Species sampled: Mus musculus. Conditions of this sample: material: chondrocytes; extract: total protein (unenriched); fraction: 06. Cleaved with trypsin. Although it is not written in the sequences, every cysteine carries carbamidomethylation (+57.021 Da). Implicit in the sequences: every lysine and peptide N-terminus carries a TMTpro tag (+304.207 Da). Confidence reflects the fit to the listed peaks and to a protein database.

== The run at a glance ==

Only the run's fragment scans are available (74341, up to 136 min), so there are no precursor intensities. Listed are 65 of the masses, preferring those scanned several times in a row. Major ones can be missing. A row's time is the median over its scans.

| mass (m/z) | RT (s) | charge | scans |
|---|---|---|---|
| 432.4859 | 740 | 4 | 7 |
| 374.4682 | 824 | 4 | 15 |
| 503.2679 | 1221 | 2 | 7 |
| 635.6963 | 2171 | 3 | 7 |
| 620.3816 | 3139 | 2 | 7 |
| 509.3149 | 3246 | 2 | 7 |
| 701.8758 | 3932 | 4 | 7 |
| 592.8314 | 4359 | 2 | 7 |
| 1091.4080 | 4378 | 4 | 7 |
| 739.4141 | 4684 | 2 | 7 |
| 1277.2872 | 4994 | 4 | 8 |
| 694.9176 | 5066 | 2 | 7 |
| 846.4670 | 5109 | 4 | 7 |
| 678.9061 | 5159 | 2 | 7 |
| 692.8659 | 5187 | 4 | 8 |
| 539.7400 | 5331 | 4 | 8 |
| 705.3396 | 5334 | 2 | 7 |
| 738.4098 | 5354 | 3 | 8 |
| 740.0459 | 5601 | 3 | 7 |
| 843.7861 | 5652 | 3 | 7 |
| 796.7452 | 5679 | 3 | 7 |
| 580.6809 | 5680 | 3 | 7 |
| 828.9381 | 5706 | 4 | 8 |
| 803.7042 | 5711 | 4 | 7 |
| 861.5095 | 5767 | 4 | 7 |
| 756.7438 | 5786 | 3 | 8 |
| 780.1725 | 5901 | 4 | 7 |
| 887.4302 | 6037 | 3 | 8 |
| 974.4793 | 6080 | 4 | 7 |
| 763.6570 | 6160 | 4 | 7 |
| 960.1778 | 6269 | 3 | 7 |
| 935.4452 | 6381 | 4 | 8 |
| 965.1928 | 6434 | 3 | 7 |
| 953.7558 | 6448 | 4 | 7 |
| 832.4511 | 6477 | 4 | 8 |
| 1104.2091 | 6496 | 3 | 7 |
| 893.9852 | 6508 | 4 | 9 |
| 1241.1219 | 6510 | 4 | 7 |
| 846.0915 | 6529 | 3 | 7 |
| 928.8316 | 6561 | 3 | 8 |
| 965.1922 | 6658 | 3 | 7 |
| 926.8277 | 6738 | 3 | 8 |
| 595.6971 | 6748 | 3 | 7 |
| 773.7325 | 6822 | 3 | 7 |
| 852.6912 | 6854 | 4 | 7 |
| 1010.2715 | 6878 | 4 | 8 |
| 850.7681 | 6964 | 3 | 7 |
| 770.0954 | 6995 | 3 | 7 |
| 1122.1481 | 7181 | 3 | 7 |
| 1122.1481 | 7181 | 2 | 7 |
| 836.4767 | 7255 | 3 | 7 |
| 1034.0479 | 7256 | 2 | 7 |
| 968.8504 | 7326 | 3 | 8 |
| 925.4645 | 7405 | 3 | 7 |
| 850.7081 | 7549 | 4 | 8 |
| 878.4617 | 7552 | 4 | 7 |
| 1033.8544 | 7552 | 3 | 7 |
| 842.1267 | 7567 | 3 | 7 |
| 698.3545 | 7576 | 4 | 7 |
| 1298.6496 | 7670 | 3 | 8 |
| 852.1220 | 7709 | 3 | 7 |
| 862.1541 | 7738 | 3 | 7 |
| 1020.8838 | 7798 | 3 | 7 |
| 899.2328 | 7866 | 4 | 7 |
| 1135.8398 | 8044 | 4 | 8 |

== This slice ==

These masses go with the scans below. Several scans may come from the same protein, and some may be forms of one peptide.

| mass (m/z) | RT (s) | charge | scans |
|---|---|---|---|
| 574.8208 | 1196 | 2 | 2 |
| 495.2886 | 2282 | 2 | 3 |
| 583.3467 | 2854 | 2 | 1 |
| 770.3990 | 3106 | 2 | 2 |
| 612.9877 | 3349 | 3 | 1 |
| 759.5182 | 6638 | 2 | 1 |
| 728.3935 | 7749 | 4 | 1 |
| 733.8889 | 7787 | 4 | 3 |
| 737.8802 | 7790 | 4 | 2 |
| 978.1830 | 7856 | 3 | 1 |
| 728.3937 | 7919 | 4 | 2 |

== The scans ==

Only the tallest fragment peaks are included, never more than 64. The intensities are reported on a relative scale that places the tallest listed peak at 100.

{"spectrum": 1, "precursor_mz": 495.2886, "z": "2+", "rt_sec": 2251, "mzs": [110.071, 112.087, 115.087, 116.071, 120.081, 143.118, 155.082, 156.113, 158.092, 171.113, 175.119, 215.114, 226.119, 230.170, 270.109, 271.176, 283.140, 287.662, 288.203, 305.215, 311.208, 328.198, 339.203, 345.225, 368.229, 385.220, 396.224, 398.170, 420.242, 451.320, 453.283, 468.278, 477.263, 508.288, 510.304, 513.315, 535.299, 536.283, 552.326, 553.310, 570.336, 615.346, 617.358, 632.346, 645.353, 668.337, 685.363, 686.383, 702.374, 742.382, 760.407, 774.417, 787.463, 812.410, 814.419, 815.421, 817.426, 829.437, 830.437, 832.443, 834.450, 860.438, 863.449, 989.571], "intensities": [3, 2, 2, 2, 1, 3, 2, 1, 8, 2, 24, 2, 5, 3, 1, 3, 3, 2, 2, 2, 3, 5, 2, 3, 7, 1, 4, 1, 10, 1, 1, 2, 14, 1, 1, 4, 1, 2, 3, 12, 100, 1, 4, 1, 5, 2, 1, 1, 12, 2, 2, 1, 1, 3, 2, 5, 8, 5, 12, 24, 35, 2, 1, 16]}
Peak assignments:
imm R-17 112.087
int. GI-28 143.118
int. GP 155.082
y1-17 158.092
int. GI 171.113
y1 175.119
int. GPA 226.119
y2-17 271.176
int. GPAG 283.140
y2 288.203
cleaved tag 305.215
y3-17 328.198
int. PAGI 339.203
y3 345.225
b1 420.242
b2 477.263
y5 513.315
y6-17 553.310
y6 570.336
a4 617.358
b4 645.353
b5 702.374
prec 989.571
Best hit: DGPAGIR
ID confidence: about even, 50%
Other possibilities: DGPAGLR - about even, 50%
Mass alone cannot separate the I and L versions.
Protein: Collagen alpha-1(XI) chain (Col11a1, Q61245) (or a close relative)

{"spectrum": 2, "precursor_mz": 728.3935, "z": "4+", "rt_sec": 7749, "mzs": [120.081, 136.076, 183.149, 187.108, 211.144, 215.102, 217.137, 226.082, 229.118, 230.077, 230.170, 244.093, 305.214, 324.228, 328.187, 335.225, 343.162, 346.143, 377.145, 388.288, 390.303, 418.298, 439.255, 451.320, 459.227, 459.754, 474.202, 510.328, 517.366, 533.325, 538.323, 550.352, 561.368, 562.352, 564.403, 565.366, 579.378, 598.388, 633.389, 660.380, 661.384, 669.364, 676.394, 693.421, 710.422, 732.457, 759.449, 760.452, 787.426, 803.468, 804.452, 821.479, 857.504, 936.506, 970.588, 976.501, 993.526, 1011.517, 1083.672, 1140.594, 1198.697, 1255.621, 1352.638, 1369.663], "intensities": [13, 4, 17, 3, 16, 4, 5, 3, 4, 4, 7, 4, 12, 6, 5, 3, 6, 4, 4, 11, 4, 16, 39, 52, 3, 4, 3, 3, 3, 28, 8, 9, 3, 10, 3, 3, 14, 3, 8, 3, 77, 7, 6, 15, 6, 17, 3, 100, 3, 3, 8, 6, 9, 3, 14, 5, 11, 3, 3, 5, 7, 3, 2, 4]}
Peak assignments:
imm F 120.081
int. PI-28 183.149
int. DV-28 187.108
int. PI 211.144
int. DV 215.102
int. ID 229.118
int. ND 230.077
int. DQ 244.093
cleaved tag 305.214
int. PII 324.228
int. IDV 328.187
int. DQV 343.162
int. DVM 346.143
int. NDF 377.145
a1 390.303
b1 418.298
int. PIID 439.255
y1 451.320
int. IDVM 459.227
y5-18^2 459.754
int. MIND 474.202
b2 533.325
int. PIIDV 538.323
y2-18 561.368
y2-17 562.352
y2 579.378
a3 633.389
b3 661.384
int. PIIDVM 669.364
y3-17 676.394
y3 693.421
a4 732.457
b4 760.452
y4-18 803.468
y4-17 804.452
y4 821.479
b5 857.504
y5 936.506
b6 970.588
y6-17 976.501
y6 993.526
b7 1083.672
y7 1140.594
b8 1198.697
y8 1255.621
y9-17 1352.638
y9 1369.663
Best hit: IDQVPIIDVMINDFGDQNQK
ID confidence: almost certain, 99%
Protein: Collagen alpha-1(XI) chain (Col11a1, Q61245)

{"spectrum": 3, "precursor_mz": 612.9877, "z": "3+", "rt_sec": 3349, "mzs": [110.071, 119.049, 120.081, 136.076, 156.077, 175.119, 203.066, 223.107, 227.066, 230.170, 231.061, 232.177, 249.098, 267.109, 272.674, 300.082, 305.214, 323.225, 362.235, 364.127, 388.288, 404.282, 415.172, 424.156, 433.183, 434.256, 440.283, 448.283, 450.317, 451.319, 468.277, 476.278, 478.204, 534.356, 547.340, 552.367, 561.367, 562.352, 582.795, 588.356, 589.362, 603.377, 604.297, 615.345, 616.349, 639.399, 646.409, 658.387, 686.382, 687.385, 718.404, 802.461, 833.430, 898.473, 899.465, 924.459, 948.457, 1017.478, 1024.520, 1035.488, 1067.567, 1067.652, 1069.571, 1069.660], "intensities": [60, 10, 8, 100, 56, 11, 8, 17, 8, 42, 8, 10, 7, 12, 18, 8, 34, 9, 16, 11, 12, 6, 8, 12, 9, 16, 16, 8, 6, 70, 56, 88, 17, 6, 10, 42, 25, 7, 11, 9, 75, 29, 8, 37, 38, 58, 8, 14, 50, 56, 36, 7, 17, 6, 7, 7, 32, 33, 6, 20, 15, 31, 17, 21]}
Peak assignments:
imm Y 136.076
int. DS 203.066
int. DD 231.061
cleaved tag 305.214
b1 362.235
a2 448.283
y1 451.319
b2 476.278
y2-18 534.356
y2 552.367
a3 561.367
b3 589.362
y3 639.399
b4 718.404
y4 802.461
b5 833.430
b6 948.457
b7-18 1017.478
b7 1035.488
Best hit: GNLEDDSYSTK
ID confidence: almost certain, 99%
Protein: STEAP1 protein (Steap1, Q9CWR7)

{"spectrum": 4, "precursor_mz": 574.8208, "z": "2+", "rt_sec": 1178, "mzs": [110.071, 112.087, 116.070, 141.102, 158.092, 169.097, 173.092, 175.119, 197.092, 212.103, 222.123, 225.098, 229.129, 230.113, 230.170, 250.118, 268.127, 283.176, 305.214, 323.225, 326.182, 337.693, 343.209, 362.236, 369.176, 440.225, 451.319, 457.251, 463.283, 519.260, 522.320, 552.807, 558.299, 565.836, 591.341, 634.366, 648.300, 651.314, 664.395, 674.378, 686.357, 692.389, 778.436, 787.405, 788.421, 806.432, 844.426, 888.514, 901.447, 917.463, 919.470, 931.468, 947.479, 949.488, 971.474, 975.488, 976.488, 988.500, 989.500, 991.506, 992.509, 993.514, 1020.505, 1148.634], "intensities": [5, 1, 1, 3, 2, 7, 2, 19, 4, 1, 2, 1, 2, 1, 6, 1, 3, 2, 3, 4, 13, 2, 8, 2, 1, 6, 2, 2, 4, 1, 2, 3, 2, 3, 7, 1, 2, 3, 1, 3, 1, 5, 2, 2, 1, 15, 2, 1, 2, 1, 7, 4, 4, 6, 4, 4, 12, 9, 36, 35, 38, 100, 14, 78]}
Peak assignments:
imm R-17 112.087
y1-17 158.092
y1 175.119
y4^2 229.129
cleaved tag 305.214
y3-17 326.182
y3 343.209
b1 362.236
y4-17 440.225
y4 457.251
b2 463.283
y5 558.299
b3 591.341
a4 664.395
b4-18 674.378
y6 686.357
b4 692.389
a5 778.436
y7 787.405
b5-18 788.421
b5 806.432
prec 1148.634
Best hit: GTQTNPAR
ID confidence: almost certain, 99%
Protein: Collagen alpha-1(XI) chain (Col11a1, Q61245)

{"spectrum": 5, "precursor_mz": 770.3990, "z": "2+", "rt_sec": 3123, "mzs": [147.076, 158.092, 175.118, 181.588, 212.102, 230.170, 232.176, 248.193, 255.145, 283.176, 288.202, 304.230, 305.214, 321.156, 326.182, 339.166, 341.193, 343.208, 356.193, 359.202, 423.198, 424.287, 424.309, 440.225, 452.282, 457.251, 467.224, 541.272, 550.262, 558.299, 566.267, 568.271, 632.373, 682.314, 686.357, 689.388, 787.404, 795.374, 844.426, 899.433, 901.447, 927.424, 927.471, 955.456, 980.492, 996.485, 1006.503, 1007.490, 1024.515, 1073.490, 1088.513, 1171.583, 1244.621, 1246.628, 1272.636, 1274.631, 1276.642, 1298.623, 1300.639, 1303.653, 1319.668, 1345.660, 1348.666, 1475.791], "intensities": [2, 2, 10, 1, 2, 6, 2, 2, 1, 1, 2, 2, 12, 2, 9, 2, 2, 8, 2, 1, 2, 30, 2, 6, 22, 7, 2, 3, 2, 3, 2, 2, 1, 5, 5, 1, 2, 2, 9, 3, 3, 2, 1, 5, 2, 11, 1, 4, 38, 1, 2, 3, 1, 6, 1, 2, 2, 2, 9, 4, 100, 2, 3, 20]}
Against scan 4, the neutral mass is about 391.16 Da heavier. The peaks in common include scan 4's y1, y3, y4, y5, y6 and y7.
Peak assignments:
y1-17 158.092
y1 175.118
cleaved tag 305.214
y3-17 326.182
y3 343.208
a1 424.287
y4-17 440.225
b1 452.282
y4 457.251
y5-17 541.272
y5 558.299
b3-64 632.373
y6 686.357
b4-64 689.388
y7 787.404
y8 844.426
y10-64 1024.515
y10 1088.513
Best hit: FPM[Oxidation]GTQTNPAR
ID confidence: almost certain, 99%
Protein: Collagen alpha-1(XI) chain (Col11a1, Q61245)

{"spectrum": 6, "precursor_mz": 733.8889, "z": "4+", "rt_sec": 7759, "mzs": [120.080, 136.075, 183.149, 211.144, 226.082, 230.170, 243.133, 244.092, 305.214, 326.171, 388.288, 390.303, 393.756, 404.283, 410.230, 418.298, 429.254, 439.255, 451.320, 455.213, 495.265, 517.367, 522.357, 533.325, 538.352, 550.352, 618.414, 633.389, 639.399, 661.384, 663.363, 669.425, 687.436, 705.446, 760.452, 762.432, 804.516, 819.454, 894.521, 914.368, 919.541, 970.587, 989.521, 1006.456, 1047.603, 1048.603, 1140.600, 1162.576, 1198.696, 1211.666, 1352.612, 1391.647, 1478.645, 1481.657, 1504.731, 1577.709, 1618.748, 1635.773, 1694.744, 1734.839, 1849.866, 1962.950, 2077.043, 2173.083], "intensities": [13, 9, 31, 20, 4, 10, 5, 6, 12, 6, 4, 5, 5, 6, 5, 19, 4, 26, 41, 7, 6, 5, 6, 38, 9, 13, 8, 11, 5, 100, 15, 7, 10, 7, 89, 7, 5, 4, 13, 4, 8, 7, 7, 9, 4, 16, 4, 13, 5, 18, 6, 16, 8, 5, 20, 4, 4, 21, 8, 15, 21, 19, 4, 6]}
Compared with scan 2, the neutral mass is about 21.98 Da heavier. The peaks in common include that scan's b1, b2, b3, b4, b6, b8 and y1. Shifted by that mass: that scan's y7 to 1162.576, y9 to 1391.647.
Peak assignments:
imm F 120.080
int. PI-28 183.149
int. PI 211.144
int. DQ 244.092
cleaved tag 305.214
a1 390.303
b1 418.298
int. PIID 439.255
y1 451.320
b2 533.325
a3 633.389
b3 661.384
b4 760.452
b6 970.587
y7 1162.576
b8 1198.696
y9 1391.647
y10 1504.731
y11-17 1618.748
y11 1635.773
y12 1734.839
y13 1849.866
y14 1962.950
y16 2173.083
Best hit: IDQVPIIDVMINDFGDQNQK, carrying a sodium ion in place of a proton (+21.982 Da) at an undetermined site
ID confidence: highly likely, 90%
Protein: Collagen alpha-1(XI) chain (Col11a1, Q61245)

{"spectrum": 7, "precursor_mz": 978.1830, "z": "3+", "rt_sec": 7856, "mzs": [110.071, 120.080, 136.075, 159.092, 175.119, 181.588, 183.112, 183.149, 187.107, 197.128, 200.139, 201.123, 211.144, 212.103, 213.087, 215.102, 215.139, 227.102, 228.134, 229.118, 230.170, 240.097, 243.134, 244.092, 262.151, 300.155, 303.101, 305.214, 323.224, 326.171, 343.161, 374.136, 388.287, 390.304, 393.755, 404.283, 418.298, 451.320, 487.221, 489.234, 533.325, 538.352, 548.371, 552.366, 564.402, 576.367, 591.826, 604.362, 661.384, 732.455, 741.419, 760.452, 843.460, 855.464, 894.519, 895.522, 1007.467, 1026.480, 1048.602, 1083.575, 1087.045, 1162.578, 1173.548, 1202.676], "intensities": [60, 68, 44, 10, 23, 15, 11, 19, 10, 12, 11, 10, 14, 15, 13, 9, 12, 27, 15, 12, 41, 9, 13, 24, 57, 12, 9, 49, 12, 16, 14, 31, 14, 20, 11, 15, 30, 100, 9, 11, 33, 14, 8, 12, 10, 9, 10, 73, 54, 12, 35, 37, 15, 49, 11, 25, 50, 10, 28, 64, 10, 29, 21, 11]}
Peak assignments:
imm F 120.080
cleaved tag 305.214
int. DQV 343.161
a1 390.304
b1 418.298
y1 451.320
b2 533.325
b3 661.384
a4 732.455
b4 760.452
y16^2 1087.045
y7 1162.578
Best hit: IDQVPIIDVMINDFGDQNQK, carrying a sodium ion in place of a proton (+21.982 Da) at an undetermined site
ID confidence: about even, 40%
Protein: Collagen alpha-1(XI) chain (Col11a1, Q61245), if the peptide is right

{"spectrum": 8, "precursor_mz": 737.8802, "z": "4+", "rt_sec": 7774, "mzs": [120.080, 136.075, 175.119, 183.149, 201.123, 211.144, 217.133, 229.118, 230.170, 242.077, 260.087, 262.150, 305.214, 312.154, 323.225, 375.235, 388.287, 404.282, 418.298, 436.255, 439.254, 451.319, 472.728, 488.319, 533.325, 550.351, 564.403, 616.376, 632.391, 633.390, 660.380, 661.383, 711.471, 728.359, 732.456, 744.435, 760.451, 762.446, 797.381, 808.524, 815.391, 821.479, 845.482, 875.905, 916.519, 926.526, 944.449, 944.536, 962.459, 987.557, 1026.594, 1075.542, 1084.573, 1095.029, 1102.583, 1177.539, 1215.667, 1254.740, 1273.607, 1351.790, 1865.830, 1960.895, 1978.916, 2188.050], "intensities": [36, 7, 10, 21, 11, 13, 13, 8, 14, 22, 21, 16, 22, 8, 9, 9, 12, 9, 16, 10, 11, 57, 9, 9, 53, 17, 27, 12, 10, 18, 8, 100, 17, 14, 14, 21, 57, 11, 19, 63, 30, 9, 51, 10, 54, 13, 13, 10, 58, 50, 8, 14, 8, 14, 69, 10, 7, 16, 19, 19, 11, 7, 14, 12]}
Peak assignments:
imm F 120.080
cleaved tag 305.214
b1 418.298
int. PIID 439.254
y1 451.319
b2 533.325
a3 633.390
b3 661.383
a4 732.456
b4 760.451
y4 821.479
y12^2 875.905
y16^2 1095.029
y13 1865.830
y14-18 1960.895
y14 1978.916
Best hit: IDQVPIIDVMINDFGDQNQK plus a calcium ion in place of two protons (+37.947 Da), site not determined
ID confidence: about even, 40%
Protein: Collagen alpha-1(XI) chain (Col11a1, Q61245), if the peptide is right

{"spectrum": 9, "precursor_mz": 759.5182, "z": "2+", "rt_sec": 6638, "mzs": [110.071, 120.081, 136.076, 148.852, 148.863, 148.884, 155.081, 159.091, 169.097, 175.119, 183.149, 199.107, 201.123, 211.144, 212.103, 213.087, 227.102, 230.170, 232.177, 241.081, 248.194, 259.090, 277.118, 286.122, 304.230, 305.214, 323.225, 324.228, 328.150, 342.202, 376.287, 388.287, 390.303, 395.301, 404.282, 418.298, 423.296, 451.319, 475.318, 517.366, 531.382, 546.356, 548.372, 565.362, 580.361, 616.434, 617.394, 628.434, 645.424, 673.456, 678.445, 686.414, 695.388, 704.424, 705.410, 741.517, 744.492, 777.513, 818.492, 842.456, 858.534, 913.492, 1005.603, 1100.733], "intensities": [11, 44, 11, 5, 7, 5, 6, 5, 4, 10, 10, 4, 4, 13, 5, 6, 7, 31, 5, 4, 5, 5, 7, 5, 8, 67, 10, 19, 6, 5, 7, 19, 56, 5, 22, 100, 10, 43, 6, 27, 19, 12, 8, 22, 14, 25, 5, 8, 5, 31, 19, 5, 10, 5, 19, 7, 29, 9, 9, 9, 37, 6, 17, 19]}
Peak assignments:
cleaved tag 305.214
int. PIL 324.228
a1 390.303
b1 418.298
int. PILV 423.296
y1 451.319
y2 565.362
b3 628.434
y3 678.445
b4 741.517
y4 777.513
y7 1100.733
Best hit: IPILVINK
ID confidence: almost certain, 98%
Protein: STEAP1 protein (Steap1, Q9CWR7)
Probable co-eluting peptide: VLVGANFEEVAFDEK (3+), giving b2 517.366, y2 580.361, b3 616.434, b4 673.456, y3 695.388, b5 744.492, y4 842.456, b6 858.534, y5 913.492, b7 1005.603

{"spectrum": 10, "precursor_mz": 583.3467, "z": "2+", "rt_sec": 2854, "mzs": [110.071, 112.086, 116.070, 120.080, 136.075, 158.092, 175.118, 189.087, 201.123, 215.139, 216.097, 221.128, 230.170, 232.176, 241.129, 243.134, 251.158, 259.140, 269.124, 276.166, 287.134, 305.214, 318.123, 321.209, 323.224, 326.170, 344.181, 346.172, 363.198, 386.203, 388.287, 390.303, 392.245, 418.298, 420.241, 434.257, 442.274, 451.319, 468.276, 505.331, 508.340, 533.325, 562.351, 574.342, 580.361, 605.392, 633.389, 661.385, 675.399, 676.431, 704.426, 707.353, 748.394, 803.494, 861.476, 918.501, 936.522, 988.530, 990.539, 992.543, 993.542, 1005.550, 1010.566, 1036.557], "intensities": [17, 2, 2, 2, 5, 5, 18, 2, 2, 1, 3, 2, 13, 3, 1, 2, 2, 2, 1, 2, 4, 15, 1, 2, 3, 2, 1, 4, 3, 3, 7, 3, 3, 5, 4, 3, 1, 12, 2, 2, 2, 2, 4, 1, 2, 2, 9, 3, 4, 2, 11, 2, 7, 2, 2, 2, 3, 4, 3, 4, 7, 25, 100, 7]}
Peak assignments:
imm R-17 112.086
y1-17 158.092
y1 175.118
int. SGA 216.097
y2-17 259.140
y2 276.166
int. SGAA 287.134
cleaved tag 305.214
y3-17 346.172
y3 363.198
a1 390.303
b1 418.298
b2 505.331
b3 562.351
prec-18^2 574.342
a4 605.392
b4 633.389
a5 676.431
b5 704.426
y8 748.394
b6 803.494
Best hit: LSGAAVSTR
ID confidence: almost certain, 99%
Protein: KH homology domain-containing protein 4 (Khdc4, Q3TCX3)

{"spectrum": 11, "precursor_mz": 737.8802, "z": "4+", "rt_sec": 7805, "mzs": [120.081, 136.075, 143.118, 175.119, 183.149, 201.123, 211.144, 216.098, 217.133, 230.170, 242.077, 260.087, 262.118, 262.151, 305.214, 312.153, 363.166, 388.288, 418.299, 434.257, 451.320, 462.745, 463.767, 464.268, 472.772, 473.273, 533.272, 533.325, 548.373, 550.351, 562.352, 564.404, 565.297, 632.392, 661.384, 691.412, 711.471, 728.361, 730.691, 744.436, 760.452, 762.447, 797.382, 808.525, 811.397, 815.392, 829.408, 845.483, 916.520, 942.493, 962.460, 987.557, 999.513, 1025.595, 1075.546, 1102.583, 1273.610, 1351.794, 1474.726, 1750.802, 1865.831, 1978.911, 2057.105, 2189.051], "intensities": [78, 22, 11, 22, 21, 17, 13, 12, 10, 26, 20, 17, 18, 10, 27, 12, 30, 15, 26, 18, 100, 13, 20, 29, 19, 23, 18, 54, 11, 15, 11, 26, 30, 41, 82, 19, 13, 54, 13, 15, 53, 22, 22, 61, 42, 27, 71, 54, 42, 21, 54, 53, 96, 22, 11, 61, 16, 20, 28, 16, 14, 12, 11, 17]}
Peak assignments:
imm F 120.081
cleaved tag 305.214
b1 418.299
y1 451.320
b2 533.325
y2-17 562.352
b3 661.384
b4 760.452
y12 1750.802
y13 1865.831
y14 1978.911
y16 2189.051
Best hit: IDQVPIIDVMINDFGDQNQK, carrying a calcium ion in place of two protons (+37.947 Da) at an undetermined site
ID confidence: about even, 40%
Protein: Collagen alpha-1(XI) chain (Col11a1, Q61245), if the peptide is right

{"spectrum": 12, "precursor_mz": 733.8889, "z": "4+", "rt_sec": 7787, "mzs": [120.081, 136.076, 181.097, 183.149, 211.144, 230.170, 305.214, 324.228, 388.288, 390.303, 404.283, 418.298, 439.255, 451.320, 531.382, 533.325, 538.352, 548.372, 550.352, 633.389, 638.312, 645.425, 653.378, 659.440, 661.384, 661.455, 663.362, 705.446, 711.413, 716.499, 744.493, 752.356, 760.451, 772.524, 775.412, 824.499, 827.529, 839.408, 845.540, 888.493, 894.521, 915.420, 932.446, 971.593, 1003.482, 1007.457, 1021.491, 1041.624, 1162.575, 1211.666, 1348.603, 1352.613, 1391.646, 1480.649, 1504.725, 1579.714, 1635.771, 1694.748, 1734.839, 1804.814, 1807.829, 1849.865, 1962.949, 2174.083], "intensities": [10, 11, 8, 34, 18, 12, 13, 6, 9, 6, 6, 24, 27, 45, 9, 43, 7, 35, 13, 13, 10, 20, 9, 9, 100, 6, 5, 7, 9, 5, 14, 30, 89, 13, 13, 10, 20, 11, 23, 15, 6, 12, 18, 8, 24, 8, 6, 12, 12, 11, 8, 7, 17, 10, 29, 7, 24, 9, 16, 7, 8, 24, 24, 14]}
Same precursor as scan 6 and at about the same time. Shared peaks include that scan's y1, y7, y9, y10, y11, y12, y13 and y14.
Peak assignments:
imm F 120.081
int. PI-28 183.149
int. PI 211.144
cleaved tag 305.214
int. PII 324.228
a1 390.303
b1 418.298
int. PIID 439.255
y1 451.320
b2 533.325
a3 633.389
b3 661.384
b4 760.451
y7 1162.575
y9 1391.646
y10 1504.725
y11 1635.771
y12 1734.839
y13 1849.865
y14 1962.949
Best hit: IDQVPIIDVMINDFGDQNQK with a sodium ion in place of a proton (+21.982 Da); the site is not settled
ID confidence: highly likely, 90%
Protein: Collagen alpha-1(XI) chain (Col11a1, Q61245)

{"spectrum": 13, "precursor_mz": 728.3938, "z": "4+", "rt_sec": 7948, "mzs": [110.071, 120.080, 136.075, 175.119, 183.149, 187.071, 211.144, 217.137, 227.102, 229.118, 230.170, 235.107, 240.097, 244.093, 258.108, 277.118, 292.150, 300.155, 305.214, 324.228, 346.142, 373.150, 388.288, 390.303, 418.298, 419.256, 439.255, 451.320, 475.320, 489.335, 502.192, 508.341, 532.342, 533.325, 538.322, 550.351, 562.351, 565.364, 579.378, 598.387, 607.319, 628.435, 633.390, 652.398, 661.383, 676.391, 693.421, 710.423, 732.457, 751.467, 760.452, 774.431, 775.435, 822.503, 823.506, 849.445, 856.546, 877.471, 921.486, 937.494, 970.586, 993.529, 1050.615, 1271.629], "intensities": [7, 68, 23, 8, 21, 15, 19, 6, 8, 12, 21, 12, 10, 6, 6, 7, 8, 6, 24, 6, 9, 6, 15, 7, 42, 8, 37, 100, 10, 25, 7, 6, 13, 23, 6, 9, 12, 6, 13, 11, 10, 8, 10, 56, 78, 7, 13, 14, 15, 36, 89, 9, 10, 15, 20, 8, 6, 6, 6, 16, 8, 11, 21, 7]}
The same precursor as scan 2, but 3 min later. Recurring here: that scan's b2, b3, b4, b6, y1, y2, y3 and y6.
Peak assignments:
imm F 120.080
int. PI-28 183.149
int. PI 211.144
int. ID 229.118
int. DQ 244.093
cleaved tag 305.214
int. PII 324.228
int. DVM 346.142
a1 390.303
b1 418.298
int. PIID 439.255
y1 451.320
b2 533.325
int. PIIDV 538.322
y2-17 562.351
y2 579.378
a3 633.390
b3 661.383
y3-17 676.391
y3 693.421
a4 732.457
b4 760.452
b6 970.586
y6 993.529
Best hit: IDQVPIIDVMINDFGDQNQK
ID confidence: highly likely, 90%
Protein: Collagen alpha-1(XI) chain (Col11a1, Q61245)

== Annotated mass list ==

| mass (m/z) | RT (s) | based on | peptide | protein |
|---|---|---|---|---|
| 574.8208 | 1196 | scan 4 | GTQTNPAR | Col11a1 |
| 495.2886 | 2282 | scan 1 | DGPAGIR (I or L uncertain) | Col11a1 (or a close relative) |
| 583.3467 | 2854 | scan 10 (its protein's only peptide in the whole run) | LSGAAVSTR | Khdc4 (rests on one peptide) |
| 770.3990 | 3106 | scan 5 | FPM[Oxidation]GTQTNPAR | Col11a1 |
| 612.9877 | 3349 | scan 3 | GNLEDDSYSTK | Steap1 |
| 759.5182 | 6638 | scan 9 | IPILVINK | Steap1 |
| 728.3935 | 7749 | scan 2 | IDQVPIIDVMINDFGDQNQK | Col11a1 |
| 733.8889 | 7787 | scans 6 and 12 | IDQVPIIDVMINDFGDQNQK with a sodium ion in place of a proton (+21.982 Da) (unlocalised) | Col11a1 |
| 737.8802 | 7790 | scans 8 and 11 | IDQVPIIDVMINDFGDQNQK with a calcium ion in place of two protons (+37.947 Da) (unlocalised) (only a guess) | Col11a1, if the peptide is right |
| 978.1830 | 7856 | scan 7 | IDQVPIIDVMINDFGDQNQK plus a sodium ion in place of a proton (+21.982 Da), site not determined (only a guess) | Col11a1, if the peptide is right |
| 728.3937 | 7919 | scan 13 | IDQVPIIDVMINDFGDQNQK | Col11a1 |

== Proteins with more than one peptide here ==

- Scans 1, 2, 4, 5, 6, 12 and 13: 4 peptides of Collagen alpha-1(XI) chain (Col11a1, Q61245). These scans cover residues 1018-1024, 1593-1603 and 1773-1792 of its 1804 residues. 1 of the peptides could also come from a close relative. Scans 7, 8 and 11 may belong here too.
- Scans 3 and 9: 2 peptides of STEAP1 protein (Steap1, Q9CWR7). These scans cover residues 20-30 and 109-116 of its 339 residues.